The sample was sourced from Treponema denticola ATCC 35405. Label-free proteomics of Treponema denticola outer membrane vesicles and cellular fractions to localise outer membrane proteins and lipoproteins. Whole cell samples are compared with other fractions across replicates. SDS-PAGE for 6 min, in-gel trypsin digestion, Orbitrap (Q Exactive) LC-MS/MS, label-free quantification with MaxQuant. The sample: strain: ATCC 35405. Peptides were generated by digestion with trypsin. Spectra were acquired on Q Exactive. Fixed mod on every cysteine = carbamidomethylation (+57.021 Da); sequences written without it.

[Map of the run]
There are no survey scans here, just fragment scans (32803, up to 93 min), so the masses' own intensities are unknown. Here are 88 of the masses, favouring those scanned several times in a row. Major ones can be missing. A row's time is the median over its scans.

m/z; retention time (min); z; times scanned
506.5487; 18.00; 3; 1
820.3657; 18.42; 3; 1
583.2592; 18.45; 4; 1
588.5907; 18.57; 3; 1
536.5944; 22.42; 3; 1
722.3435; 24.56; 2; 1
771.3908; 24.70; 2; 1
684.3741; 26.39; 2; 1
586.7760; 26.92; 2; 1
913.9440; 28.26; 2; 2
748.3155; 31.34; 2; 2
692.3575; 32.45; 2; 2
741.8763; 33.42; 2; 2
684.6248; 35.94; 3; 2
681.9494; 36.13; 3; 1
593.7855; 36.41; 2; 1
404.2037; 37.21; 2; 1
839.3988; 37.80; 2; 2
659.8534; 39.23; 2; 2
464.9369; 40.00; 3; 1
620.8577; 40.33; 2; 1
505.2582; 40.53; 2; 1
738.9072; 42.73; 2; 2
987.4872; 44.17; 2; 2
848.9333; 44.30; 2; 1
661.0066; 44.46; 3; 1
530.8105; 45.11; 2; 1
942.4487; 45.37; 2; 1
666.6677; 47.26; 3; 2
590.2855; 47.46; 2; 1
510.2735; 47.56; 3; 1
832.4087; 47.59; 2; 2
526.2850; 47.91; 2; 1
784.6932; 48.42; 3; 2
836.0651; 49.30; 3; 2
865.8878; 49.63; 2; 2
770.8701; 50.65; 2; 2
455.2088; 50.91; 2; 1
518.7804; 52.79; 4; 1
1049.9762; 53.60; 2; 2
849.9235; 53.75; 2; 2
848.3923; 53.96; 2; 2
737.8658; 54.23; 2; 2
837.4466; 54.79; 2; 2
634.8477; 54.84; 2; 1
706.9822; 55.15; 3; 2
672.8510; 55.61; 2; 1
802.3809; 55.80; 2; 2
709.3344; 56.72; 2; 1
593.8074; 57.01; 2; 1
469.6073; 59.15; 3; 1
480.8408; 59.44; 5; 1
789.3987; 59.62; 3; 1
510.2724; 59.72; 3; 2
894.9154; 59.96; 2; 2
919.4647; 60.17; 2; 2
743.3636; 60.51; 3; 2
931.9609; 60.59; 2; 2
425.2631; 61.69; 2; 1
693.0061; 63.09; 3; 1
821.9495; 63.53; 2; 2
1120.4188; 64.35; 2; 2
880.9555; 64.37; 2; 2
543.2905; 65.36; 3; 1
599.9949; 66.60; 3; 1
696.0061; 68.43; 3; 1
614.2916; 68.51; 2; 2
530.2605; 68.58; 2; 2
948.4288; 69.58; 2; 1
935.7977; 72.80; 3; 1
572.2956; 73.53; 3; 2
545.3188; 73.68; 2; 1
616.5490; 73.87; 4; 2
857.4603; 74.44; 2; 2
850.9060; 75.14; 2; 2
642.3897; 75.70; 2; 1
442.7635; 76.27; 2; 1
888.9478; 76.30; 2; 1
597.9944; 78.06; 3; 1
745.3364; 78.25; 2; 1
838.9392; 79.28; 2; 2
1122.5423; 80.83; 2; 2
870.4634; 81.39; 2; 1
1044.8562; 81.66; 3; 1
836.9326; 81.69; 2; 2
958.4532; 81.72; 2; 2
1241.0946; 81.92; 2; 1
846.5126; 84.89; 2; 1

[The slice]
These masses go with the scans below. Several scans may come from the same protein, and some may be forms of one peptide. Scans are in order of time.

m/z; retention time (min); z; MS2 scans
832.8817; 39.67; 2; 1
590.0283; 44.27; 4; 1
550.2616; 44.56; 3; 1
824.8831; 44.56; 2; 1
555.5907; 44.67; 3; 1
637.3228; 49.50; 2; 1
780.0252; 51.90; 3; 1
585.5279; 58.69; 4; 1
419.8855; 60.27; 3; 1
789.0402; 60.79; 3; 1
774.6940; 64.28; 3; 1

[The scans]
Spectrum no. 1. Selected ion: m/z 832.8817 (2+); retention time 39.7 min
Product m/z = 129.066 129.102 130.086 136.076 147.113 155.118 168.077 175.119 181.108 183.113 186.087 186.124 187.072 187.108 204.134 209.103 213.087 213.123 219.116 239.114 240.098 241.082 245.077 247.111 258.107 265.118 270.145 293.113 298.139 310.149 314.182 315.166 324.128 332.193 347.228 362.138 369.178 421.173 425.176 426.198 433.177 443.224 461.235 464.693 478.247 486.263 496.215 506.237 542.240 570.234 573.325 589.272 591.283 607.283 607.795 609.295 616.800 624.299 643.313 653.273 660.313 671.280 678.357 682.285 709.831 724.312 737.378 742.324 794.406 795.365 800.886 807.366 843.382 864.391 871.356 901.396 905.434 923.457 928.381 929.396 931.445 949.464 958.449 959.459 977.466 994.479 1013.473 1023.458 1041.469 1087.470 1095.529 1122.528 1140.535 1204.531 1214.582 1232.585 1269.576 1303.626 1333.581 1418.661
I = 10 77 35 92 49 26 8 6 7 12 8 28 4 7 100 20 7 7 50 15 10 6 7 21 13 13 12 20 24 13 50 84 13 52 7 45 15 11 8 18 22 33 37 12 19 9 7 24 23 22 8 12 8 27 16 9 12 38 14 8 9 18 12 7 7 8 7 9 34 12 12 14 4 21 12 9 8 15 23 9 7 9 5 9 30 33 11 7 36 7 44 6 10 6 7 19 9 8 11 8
Sequence: M[Oxidation]VDAHTAEGLYEQGK - very strong
Source protein: Glycine reductase complex protein GrdC (grdC, Q73R51)
Peak annotations:
- y1, 147.113
- y2, 204.134
- y3, 332.193
- y4, 461.235
- y5, 624.299
- y6, 737.378
- y7, 794.406
- y8, 923.457
- y9, 994.479
- y10, 1095.529
- y11, 1232.585
- y11^2+, 616.800
- y12, 1303.626
- y13, 1418.661
- y13^2+, 709.831
- b2, 247.111
- b3, 362.138
- b4, 433.177
- b5, 570.234
- b6, 671.280
- b7, 742.324
- b8, 871.356
- b9, 928.381
- b9^2+, 464.693
- b10, 1041.469
- b11, 1204.531
- b12, 1333.581
- y1-H2O, 129.102
- y1-NH3, 130.086
- y2-H2O, 186.124
- y2-NH3, 187.108
- y3-H2O, 314.182
- y3-NH3, 315.166
- y4-H2O, 443.224
- y8-H2O, 905.434
- y9-NH3, 977.466
- y11-H2O, 1214.582
- y11-H2O^2+, 607.795
- y12-H2O^2+, 643.313
- b2-CH4SO, 183.113
- b3-CH4SO, 298.139
- b4-CH4SO, 369.178
- b5-CH4SO, 506.237
- b6-CH4SO, 607.283
- b6-H2O, 653.273
- b7-H2O, 724.312
- b8-CH4SO, 807.366
- b10-H2O, 1023.458
- b11-CH4SO, 1140.535
- b12-CH4SO, 1269.576
- a2, 219.116
- a5, 542.240
- a10, 1013.473
- precursor-CH4SO^2+, 800.886
- internal AH-CO, 181.108
- internal QG, 186.087
- internal DA, 187.072
- internal AH, 209.103
- internal HT, 239.114
- internal EQ-H2O, 240.098
- internal EQ, 258.107
- internal YE-CO, 265.118
- internal YE, 293.113
- internal AHT, 310.149
- internal DAH, 324.128
- internal YEQ, 421.173
- internal DAHT, 425.176
- imm. Y, 136.076

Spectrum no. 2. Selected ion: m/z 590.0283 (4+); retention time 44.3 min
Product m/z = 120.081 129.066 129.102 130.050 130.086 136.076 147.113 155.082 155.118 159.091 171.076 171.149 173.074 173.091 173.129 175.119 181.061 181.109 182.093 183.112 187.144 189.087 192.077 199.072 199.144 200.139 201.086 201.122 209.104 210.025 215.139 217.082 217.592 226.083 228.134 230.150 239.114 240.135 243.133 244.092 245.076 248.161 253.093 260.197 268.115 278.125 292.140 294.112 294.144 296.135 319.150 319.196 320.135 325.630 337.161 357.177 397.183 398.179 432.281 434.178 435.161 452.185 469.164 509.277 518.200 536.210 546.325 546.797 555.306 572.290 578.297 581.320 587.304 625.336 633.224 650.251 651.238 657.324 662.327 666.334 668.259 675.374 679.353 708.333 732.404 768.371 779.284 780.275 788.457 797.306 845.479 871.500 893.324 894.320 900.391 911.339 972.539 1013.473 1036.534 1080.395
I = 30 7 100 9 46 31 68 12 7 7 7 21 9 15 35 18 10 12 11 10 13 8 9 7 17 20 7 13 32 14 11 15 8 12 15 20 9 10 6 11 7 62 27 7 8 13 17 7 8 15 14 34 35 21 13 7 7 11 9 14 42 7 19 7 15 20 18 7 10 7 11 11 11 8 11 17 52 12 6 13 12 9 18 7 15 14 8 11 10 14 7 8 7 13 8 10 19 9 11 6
Sequence: QAHDTDENLSAHTM[Oxidation]LENLATK via the M+2 peak - very strong
Source protein: Glycine reductase complex protein GrdC (grdC, Q73R51)
Peak annotations:
- y1, 147.113
- y2, 248.161
- y3, 319.196
- y4, 432.281
- y5, 546.325
- y6, 675.374
- y7, 788.457
- y9, 1036.534
- y10^2+, 587.304
- y12^2+, 666.334
- b3, 337.161
- b4, 452.185
- b6, 668.259
- b7, 797.306
- b8, 911.339
- y1-H2O, 129.102
- y1-NH3, 130.086
- y2-H2O, 230.150
- y9-CH4SO, 972.539
- y10-H2O^2+, 578.297
- y12-H2O^2+, 657.324
- b2-H2O, 182.093
- b3-H2O, 319.150
- b3-NH3, 320.135
- b4-H2O, 434.178
- b4-NH3, 435.161
- b4-H2O^2+, 217.592
- b5-NH3, 536.210
- b5-H2O^2+, 268.115
- b6-H2O, 650.251
- b6-NH3, 651.238
- b6-H2O^2+, 325.630
- b7-H2O, 779.284
- b7-NH3, 780.275
- b8-H2O, 893.324
- b8-NH3, 894.320
- internal AT-H2O, 155.082
- internal AT, 173.091
- internal LS-CO, 173.129
- internal AH-CO, 181.109
- internal LS-H2O, 183.112
- internal DT-CO, 189.087
- internal DT-H2O, 199.072
- internal NL-CO, 200.139
- internal LS, 201.122
- internal AH, 209.104
- internal LE-CO, 215.139
- internal DT, 217.082
- internal EN-H2O, 226.083
- internal NL, 228.134
- internal HT, 239.114
- internal LE, 243.133
- internal EN, 244.092
- internal DE, 245.076
- internal HD, 253.093
- internal SAH-H2O, 278.125
- internal SAH, 296.135
- internal ENL, 357.177
- internal SAHT, 397.183

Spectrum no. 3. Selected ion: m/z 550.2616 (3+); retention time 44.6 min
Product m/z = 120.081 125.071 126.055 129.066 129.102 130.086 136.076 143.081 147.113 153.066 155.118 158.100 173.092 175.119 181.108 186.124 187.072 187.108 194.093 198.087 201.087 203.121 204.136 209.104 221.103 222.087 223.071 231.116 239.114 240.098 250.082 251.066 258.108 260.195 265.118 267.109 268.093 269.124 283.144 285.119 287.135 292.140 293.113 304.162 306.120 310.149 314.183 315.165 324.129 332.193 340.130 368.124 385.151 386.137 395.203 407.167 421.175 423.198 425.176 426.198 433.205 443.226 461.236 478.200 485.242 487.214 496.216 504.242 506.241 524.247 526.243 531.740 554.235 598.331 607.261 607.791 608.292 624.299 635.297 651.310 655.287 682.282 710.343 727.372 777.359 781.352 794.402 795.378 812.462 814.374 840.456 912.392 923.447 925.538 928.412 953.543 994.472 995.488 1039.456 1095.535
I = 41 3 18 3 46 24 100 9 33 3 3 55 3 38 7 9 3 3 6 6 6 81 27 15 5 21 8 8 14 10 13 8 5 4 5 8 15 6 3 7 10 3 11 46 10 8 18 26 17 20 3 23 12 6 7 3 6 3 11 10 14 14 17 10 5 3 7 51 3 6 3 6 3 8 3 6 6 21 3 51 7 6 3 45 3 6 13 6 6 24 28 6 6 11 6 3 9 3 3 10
Compared with scan 1, the neutral mass is about 15.99 Da lighter. Recurring here: that scan's y1, y2, y3, y4, y5, y7, y8 and y10. Moved by the same mass: scan 1's b5 to 554.235, b6 to 655.287, b9 to 912.392.
Sequence: MVDAHTAEGLYEQGK - very strong
Source protein: Glycine reductase complex protein GrdC (grdC, Q73R51)
Peak annotations:
- y1, 147.113
- y2, 204.136
- y3, 332.193
- y4, 461.236
- y5, 624.299
- y7, 794.402
- y8, 923.447
- y10, 1095.535
- b2, 231.116
- b5, 554.235
- b6, 655.287
- b9, 912.392
- y1-H2O, 129.102
- y1-NH3, 130.086
- y2-H2O, 186.124
- y2-NH3, 187.108
- y3-H2O, 314.183
- y3-NH3, 315.165
- y4-H2O, 443.226
- y11-H2O^2+, 607.791
- y11-NH3^2+, 608.292
- b10-H2O^2+, 504.242
- a2, 203.121
- a5, 526.243
- internal AEG-H2O, 240.098
- internal AEG, 258.108
- internal AHT-H2O, 292.140
- internal AHT, 310.149
- internal DAH, 324.129
- internal YEQ, 421.175
- internal VDAH, 423.198
- internal DAHT, 425.176
- imm. Y, 136.076
Looks chimeric with: RQEALELIK [z=2] - y2 260.195, b5 598.331, b6 727.372, b7 840.456, b8 953.543

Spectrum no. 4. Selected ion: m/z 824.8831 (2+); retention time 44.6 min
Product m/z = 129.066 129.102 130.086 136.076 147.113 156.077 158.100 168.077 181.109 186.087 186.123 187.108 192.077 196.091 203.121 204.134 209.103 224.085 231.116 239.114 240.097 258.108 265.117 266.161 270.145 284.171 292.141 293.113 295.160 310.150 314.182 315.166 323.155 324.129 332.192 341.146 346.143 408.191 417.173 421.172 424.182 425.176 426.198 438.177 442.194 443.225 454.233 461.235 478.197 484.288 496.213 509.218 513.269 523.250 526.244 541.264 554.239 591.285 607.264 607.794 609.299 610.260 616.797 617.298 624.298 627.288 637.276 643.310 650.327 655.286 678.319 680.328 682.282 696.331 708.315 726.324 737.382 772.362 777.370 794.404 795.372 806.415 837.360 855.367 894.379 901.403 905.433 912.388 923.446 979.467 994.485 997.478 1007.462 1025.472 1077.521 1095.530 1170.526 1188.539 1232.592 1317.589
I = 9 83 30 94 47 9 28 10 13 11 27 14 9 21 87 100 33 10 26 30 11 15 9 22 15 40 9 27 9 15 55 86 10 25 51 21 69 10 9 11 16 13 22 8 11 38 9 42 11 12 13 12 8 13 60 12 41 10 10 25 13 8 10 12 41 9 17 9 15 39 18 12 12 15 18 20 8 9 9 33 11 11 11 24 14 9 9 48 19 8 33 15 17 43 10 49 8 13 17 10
Same neutral mass as scan 3, at another charge and at about the same time. Recurring here: that scan's y1, y2, y3, y4, y5, y7, y8 and y10.
Sequence: MVDAHTAEGLYEQGK - very strong
Source protein: Glycine reductase complex protein GrdC (grdC, Q73R51)
Peak annotations:
- y1, 147.113
- y2, 204.134
- y3, 332.192
- y4, 461.235
- y5, 624.298
- y6, 737.382
- y7, 794.404
- y8, 923.446
- y9, 994.485
- y10, 1095.530
- y11, 1232.592
- y11^2+, 616.797
- b2, 231.116
- b3, 346.143
- b5, 554.239
- b6, 655.286
- b7, 726.324
- b8, 855.367
- b9, 912.388
- b10, 1025.472
- b11, 1188.539
- b12, 1317.589
- y1-H2O, 129.102
- y1-NH3, 130.086
- y2-H2O, 186.123
- y2-NH3, 187.108
- y3-H2O, 314.182
- y3-NH3, 315.166
- y4-H2O, 443.225
- y7-NH3, 777.370
- y8-H2O, 905.433
- y10-H2O, 1077.521
- y11-H2O^2+, 607.794
- y12-H2O^2+, 643.310
- b6-H2O, 637.276
- b7-H2O, 708.315
- b8-H2O, 837.360
- b9-H2O, 894.379
- b10-H2O, 1007.462
- b11-H2O, 1170.526
- a2, 203.121
- a5, 526.244
- a6, 627.288
- a10, 997.478
- internal AH-CO, 181.109
- internal QG, 186.087
- internal AH, 209.103
- internal HT, 239.114
- internal EQ-H2O, 240.097
- internal EQ, 258.108
- internal YE-CO, 265.117
- internal AHT-H2O, 292.141
- internal YE, 293.113
- internal AHT, 310.150
- internal DAH, 324.129
- internal YEQ, 421.172
- internal DAHT, 425.176
- imm. Y, 136.076
- y11^2+ iso1, 617.298

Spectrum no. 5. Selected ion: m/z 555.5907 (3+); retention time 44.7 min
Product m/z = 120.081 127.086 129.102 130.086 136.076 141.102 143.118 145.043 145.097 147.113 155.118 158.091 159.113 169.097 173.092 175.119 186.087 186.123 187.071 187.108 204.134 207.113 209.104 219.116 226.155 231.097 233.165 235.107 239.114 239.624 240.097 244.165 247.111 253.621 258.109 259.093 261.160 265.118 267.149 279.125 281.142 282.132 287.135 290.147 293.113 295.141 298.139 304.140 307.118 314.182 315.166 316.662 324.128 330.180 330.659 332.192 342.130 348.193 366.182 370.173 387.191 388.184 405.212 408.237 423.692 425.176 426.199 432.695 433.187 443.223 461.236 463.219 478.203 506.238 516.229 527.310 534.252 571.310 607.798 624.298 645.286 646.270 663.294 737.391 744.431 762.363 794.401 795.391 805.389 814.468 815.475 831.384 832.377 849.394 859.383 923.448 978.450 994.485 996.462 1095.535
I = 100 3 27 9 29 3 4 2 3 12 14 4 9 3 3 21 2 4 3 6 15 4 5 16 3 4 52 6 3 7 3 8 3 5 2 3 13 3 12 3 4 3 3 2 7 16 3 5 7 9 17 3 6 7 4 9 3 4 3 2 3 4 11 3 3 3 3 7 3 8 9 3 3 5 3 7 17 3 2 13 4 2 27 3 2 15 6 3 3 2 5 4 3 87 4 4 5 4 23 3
The same neutral mass as scan 1, in a different charge state, but 5 min later. Shared peaks include scan 1's y2, y3, y4, y5, y7, y8, y9 and y10.
Sequence: M[Oxidation]VDAHTAEGLYEQGK - very strong
Source protein: Glycine reductase complex protein GrdC (grdC, Q73R51)
Peak annotations:
- y1, 147.113
- y2, 204.134
- y3, 332.192
- y4, 461.236
- y5, 624.298
- y7, 794.401
- y8, 923.448
- y9, 994.485
- y10, 1095.535
- b2, 247.111
- y1-H2O, 129.102
- y1-NH3, 130.086
- y2-H2O, 186.123
- y2-NH3, 187.108
- y3-H2O, 314.182
- y3-NH3, 315.166
- y4-H2O, 443.223
- y5-NH3^2+, 304.140
- y11-H2O^2+, 607.798
- b3-CH4SO, 298.139
- b5-CH4SO, 506.238
- a2, 219.116
- imm. Y, 136.076
Looks chimeric with: IFSVEETER [z=2] - y1 175.119, b2 261.160, b3 348.193, y3 405.212, y4 534.252, y5 663.294, y6 762.363, y7 849.394, y8 996.462

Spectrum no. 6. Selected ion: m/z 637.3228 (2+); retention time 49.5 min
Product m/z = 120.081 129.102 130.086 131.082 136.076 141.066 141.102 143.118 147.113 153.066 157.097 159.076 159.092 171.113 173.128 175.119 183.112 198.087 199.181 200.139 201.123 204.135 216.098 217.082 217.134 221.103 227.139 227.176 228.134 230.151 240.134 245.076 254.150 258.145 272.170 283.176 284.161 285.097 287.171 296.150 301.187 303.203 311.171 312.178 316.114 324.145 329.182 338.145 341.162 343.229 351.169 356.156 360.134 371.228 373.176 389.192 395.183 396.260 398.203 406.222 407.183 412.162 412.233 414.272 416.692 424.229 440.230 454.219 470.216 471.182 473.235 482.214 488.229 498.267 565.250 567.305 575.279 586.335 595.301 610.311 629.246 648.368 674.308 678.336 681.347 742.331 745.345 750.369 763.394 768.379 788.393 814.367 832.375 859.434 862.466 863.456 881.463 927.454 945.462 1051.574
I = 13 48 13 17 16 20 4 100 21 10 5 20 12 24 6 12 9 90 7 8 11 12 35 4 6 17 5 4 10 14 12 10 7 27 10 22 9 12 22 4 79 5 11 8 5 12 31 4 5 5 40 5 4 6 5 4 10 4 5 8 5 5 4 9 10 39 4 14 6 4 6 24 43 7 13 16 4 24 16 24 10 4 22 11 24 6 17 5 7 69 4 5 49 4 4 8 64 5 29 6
Sequence: ASGILSAWHM[Oxidation]GK - very strong
Source protein: Glycine reductase complex protein GrdC (grdC, Q73R51)
Peak annotations:
- y1, 147.113
- y2, 204.135
- y3, 351.169
- y4, 488.229
- y5, 674.308
- y6, 745.345
- y6^2+, 373.176
- y7, 832.375
- y7^2+, 416.692
- y8, 945.462
- y8^2+, 473.235
- b2, 159.076
- b3, 216.098
- b4, 329.182
- y1-H2O, 129.102
- y1-NH3, 130.086
- y3-CH4SO, 287.171
- y4-CH4SO, 424.229
- y4-H2O, 470.216
- y5-CH4SO, 610.311
- y6-CH4SO, 681.347
- y7-CH4SO, 768.379
- y7-H2O, 814.367
- y8-CH4SO, 881.463
- y8-H2O, 927.454
- y10-CH4SO, 1051.574
- b2-H2O, 141.066
- b3-H2O, 198.087
- b4-H2O, 311.171
- a2, 131.082
- a4, 301.187
- internal SGI-H2O, 240.134
- internal SGI, 258.145
- internal SGIL, 371.228
- internal AWH, 395.183
- internal WHM[Oxidation], 471.182
- internal SAWH, 482.214
- imm. W, 159.092

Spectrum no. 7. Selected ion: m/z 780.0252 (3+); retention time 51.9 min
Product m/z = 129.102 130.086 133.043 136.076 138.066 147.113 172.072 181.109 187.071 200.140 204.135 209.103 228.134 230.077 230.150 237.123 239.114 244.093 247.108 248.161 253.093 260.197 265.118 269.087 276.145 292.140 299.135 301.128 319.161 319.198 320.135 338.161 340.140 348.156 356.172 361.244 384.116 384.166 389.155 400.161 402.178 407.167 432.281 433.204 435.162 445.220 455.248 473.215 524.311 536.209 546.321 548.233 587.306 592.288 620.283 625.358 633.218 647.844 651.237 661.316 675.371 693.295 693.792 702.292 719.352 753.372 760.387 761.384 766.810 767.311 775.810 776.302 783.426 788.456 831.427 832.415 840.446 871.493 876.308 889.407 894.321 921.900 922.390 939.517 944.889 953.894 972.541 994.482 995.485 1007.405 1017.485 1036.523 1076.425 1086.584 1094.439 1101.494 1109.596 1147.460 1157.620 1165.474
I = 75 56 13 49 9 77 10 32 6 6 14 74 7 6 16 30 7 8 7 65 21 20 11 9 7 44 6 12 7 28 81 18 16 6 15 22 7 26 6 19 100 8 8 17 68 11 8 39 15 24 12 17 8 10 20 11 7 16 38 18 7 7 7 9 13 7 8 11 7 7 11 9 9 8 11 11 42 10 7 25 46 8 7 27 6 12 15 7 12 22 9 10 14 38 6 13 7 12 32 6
Sequence: [Gln->pyro-Glu]-QAHDTDENLSAHTM[Oxidation]LENLATK - very strong
Source protein: Glycine reductase complex protein GrdC (grdC, Q73R51)
Peak annotations:
- y1, 147.113
- y2, 248.161
- y3, 319.198
- y4, 432.281
- y5, 546.321
- y6, 675.371
- y7, 788.456
- b3, 320.135
- b4, 435.162
- b5, 536.209
- b6, 651.237
- b8, 894.321
- b9, 1007.405
- b10, 1094.439
- b11, 1165.474
- b13^2+, 702.292
- b14^2+, 775.810
- b17^2+, 953.894
- y1-H2O, 129.102
- y1-NH3, 130.086
- y2-H2O, 230.150
- y8-CH4SO, 871.493
- y9-CH4SO, 972.541
- y10-CH4SO, 1109.596
- b8-H2O, 876.308
- b10-H2O, 1076.425
- b11-H2O, 1147.460
- b13-H2O^2+, 693.295
- b14-H2O^2+, 766.810
- b17-H2O^2+, 944.889
- a3, 292.140
- a4, 407.167
- b13-H2O^2+ iso1, 693.792
- b14-H2O^2+ iso1, 767.311
Looks chimeric with: TYHAFVGGTTYTLK [z=2] - y2 260.197, b2 265.118, y3 361.244, b3 402.178, b4 473.215, y4 524.311, b5 620.283, y5 625.358, b6 719.352, y7 783.426, y8 840.446, y9 939.517, y10 1086.584, y11 1157.620

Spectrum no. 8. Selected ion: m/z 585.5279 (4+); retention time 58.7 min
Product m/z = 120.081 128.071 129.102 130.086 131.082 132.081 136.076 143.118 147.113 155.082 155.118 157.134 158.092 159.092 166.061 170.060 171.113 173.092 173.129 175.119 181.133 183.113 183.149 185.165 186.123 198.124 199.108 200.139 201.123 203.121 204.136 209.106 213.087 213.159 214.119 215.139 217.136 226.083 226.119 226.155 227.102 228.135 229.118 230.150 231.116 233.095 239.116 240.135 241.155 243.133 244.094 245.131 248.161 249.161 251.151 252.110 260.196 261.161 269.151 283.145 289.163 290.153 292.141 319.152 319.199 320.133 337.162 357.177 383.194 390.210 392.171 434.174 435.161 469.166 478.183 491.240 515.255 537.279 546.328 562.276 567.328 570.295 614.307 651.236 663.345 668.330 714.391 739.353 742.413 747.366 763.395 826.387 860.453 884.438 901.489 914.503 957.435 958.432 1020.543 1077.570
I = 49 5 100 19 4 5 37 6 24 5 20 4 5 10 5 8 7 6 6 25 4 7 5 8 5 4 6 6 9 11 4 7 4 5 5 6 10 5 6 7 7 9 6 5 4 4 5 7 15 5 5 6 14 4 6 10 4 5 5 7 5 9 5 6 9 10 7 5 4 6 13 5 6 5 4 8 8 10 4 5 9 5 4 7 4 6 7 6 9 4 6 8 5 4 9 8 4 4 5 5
Compared with scan 7, the neutral mass is about 1.03 Da heavier. Shared peaks include that scan's y1, y2, y3 and y5.
Sequence: QAHDTDENLSAHTMLENLATK - strong
Source protein: Glycine reductase complex protein GrdC (grdC, Q73R51)
Peak annotations:
- y1, 147.113
- y2, 248.161
- y3, 319.199
- y5, 546.328
- y9, 1020.543
- b3, 337.162
- y1-H2O, 129.102
- y1-NH3, 130.086
- y2-H2O, 230.150
- y8-H2O, 901.489
- y10-H2O^2+, 570.295
- y14-NH3^2+, 763.395
- b3-H2O, 319.152
- b3-NH3, 320.133
- b4-NH3, 435.161
- b6-NH3, 651.236
Looks chimeric with: VMEAFTYSLKAPENR [z=3] - y1 175.119, b2 231.116, y2 289.163, y4 515.255, y6 714.391, y8 914.503, y9 1077.570

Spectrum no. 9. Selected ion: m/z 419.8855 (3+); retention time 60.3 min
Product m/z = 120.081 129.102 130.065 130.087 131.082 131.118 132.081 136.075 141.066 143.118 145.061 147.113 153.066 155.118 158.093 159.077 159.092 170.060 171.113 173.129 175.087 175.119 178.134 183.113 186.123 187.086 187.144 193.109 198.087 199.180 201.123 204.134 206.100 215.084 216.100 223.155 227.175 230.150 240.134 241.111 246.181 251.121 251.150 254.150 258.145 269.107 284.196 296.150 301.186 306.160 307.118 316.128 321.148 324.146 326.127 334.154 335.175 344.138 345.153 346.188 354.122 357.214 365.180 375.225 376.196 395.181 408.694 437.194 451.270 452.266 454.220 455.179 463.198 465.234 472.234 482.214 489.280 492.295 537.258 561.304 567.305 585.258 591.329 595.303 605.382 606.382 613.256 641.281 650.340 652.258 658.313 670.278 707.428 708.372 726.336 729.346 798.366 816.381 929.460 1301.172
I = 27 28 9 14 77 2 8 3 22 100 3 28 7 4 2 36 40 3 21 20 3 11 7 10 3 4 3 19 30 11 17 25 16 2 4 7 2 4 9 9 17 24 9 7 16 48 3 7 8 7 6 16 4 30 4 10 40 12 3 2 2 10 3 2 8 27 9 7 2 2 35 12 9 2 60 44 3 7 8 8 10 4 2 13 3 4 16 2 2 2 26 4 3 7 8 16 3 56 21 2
Compared with scan 6, the neutral mass is about 16.00 Da lighter. Recurring here: scan 6's b2, b3, y1 and y2. Moved by the same mass, divided by the ion's charge: scan 6's y3 to 335.175, y4 to 472.234, y5 to 658.313, y6 to 729.346, y6^2+ to 365.180.
Sequence: ASGILSAWHMGK - very strong
Source protein: Glycine reductase complex protein GrdC (grdC, Q73R51)
Peak annotations:
- y1, 147.113
- y2, 204.134
- y3, 335.175
- y4, 472.234
- y5, 658.313
- y6, 729.346
- y6^2+, 365.180
- y7, 816.381
- y7^2+, 408.694
- y8, 929.460
- y8^2+, 465.234
- b2, 159.077
- b3, 216.100
- y1-H2O, 129.102
- y1-NH3, 130.087
- y2-H2O, 186.123
- y4-H2O, 454.220
- y5-NH3, 641.281
- y5-NH3^2+, 321.148
- y7-H2O, 798.366
- b2-H2O, 141.066
- b3-H2O, 198.087
- a2, 131.082
- internal SGI-H2O, 240.134
- internal SGI, 258.145
- internal GIL, 284.196
- internal HMG, 326.127
- internal SAW, 345.153
- internal AWH, 395.181
- internal SAWH, 482.214
- imm. W, 159.092

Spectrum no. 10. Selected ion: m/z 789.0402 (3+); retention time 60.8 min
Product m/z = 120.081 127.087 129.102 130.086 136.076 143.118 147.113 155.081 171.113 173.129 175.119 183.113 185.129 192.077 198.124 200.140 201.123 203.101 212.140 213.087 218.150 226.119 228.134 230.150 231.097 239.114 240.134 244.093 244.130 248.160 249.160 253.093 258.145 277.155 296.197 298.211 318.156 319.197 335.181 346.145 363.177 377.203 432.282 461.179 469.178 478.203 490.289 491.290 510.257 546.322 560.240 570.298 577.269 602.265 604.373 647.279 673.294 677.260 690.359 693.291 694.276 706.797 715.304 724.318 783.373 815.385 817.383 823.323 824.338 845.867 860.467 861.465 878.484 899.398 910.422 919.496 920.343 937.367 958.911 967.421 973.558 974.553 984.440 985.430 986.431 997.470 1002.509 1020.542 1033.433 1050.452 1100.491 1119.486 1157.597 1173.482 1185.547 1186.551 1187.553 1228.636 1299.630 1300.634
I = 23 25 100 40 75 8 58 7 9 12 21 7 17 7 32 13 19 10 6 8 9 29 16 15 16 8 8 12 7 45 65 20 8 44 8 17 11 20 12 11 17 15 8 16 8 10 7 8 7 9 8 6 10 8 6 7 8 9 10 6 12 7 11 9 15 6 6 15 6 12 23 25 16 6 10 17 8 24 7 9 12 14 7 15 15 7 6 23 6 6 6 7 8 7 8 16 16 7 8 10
Compared with scan 8, the neutral mass is about 26.02 Da heavier. Shared peaks include that scan's y1, y2, y3, y5 and y9. Moved by the same mass: scan 8's b3 to 363.177.
Sequence: [Delta:H(2)C(2)]-QAHDTDENLSAHTMLENLATK - strong
Source protein: Glycine reductase complex protein GrdC (grdC, Q73R51)
Peak annotations:
- y1, 147.113
- y2, 248.160
- y3, 319.197
- y4, 432.282
- y5, 546.322
- y8, 919.496
- y9, 1020.542
- y10, 1157.597
- y11, 1228.636
- b1, 155.081
- b2, 226.119
- b3, 363.177
- b4, 478.203
- b6, 694.276
- b7, 823.323
- b8, 937.367
- b9, 1050.452
- b12^2+, 673.294
- b17^2+, 967.421
- y1-H2O, 129.102
- y1-NH3, 130.086
- y2-H2O, 230.150
- y10-H2O^2+, 570.298
- b4-NH3, 461.179
- b6-NH3, 677.260
- b8-NH3, 920.343
- b9-NH3, 1033.433
- b10-H2O^2+, 560.240
- b13-NH3^2+, 715.304
- b17-NH3^2+, 958.911
- a1, 127.087
- a2, 198.124
- a3, 335.181
- precursor-NH3^3+, 783.373

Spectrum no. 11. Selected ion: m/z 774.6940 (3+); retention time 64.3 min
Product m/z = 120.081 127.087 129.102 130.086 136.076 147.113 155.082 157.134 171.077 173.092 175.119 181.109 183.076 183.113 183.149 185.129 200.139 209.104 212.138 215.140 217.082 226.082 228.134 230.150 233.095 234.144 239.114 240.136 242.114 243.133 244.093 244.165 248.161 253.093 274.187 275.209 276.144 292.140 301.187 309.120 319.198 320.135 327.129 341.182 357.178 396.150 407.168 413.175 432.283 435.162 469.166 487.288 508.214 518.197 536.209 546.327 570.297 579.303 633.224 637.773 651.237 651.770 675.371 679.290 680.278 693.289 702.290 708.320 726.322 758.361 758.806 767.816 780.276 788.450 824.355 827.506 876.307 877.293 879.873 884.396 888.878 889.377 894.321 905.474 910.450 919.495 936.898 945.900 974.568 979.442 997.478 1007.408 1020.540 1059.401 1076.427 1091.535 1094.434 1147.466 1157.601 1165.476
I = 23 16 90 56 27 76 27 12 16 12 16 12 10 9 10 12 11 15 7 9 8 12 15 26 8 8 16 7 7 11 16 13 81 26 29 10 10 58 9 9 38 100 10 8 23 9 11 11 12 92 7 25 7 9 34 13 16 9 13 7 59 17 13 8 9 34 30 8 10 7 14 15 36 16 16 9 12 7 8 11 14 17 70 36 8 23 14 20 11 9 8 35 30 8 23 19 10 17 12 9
Compared with scan 7, the neutral mass is about 15.99 Da lighter. The peaks in common include scan 7's b13^2+, y1, y2, y3, y4, y5, y6 and y7. Moved by the same mass, divided by the ion's charge: scan 7's b14^2+ to 767.816, b17^2+ to 945.900.
Sequence: [Gln->pyro-Glu]-QAHDTDENLSAHTMLENLATK - very strong
Source protein: Glycine reductase complex protein GrdC (grdC, Q73R51)
Peak annotations:
- y1, 147.113
- y2, 248.161
- y3, 319.198
- y4, 432.283
- y5, 546.327
- y6, 675.371
- y7, 788.450
- y8, 919.495
- y9, 1020.540
- y10, 1157.601
- y10^2+, 579.303
- b2, 183.076
- b3, 320.135
- b4, 435.162
- b5, 536.209
- b6, 651.237
- b7, 780.276
- b8, 894.321
- b9, 1007.408
- b10, 1094.434
- b11, 1165.476
- b12^2+, 651.770
- b13^2+, 702.290
- b14^2+, 767.816
- b15^2+, 824.355
- b16^2+, 888.878
- b17^2+, 945.900
- y1-H2O, 129.102
- y1-NH3, 130.086
- y2-H2O, 230.150
- y3-H2O, 301.187
- y10-H2O^2+, 570.297
- b5-H2O, 518.197
- b6-H2O, 633.224
- b8-H2O, 876.307
- b8-NH3, 877.293
- b10-H2O, 1076.427
- b11-H2O, 1147.466
- b13-H2O^2+, 693.289
- b14-H2O^2+, 758.806
- b16-H2O^2+, 879.873
- b17-H2O^2+, 936.898
- a2, 155.082
- a3, 292.140
- a4, 407.168
- a5, 508.214
- internal LA-CO, 157.134
- internal AT, 173.092
- internal AH-CO, 181.109
- internal LA, 185.129
- internal NL-CO, 200.139
- internal AH, 209.104
- internal LE-CO, 215.140
- internal DT, 217.082
- internal EN-H2O, 226.082
- internal NL, 228.134
- internal TM, 233.095
- internal HT, 239.114
- internal LE, 243.133
- internal EN, 244.093
- internal HD, 253.093
- internal ENL, 357.178
- internal HDTD, 469.166
- b16^2+ iso1, 889.377

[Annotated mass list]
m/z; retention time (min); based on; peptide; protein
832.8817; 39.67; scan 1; M[Oxidation]VDAHTAEGLYEQGK; grdC
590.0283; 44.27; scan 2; QAHDTDENLSAHTM[Oxidation]LENLATK via the M+2 peak; grdC
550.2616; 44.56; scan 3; MVDAHTAEGLYEQGK; grdC
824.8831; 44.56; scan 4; MVDAHTAEGLYEQGK; grdC
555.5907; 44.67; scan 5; M[Oxidation]VDAHTAEGLYEQGK; grdC
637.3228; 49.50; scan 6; ASGILSAWHM[Oxidation]GK; grdC
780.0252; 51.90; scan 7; [Gln->pyro-Glu]-QAHDTDENLSAHTM[Oxidation]LENLATK; grdC
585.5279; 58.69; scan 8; QAHDTDENLSAHTMLENLATK; grdC
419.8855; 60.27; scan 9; ASGILSAWHMGK; grdC
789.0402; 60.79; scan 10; [Delta:H(2)C(2)]-QAHDTDENLSAHTMLENLATK; grdC
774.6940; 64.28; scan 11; [Gln->pyro-Glu]-QAHDTDENLSAHTMLENLATK; grdC

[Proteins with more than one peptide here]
- Scans 1, 2, 3, 4, 5, 6, 7, 8, 9, 10 and 11: 3 peptides of Glycine reductase complex protein GrdC (grdC, Q73R51). These scans cover residues 152-166 and 173-205 of its 512 residues.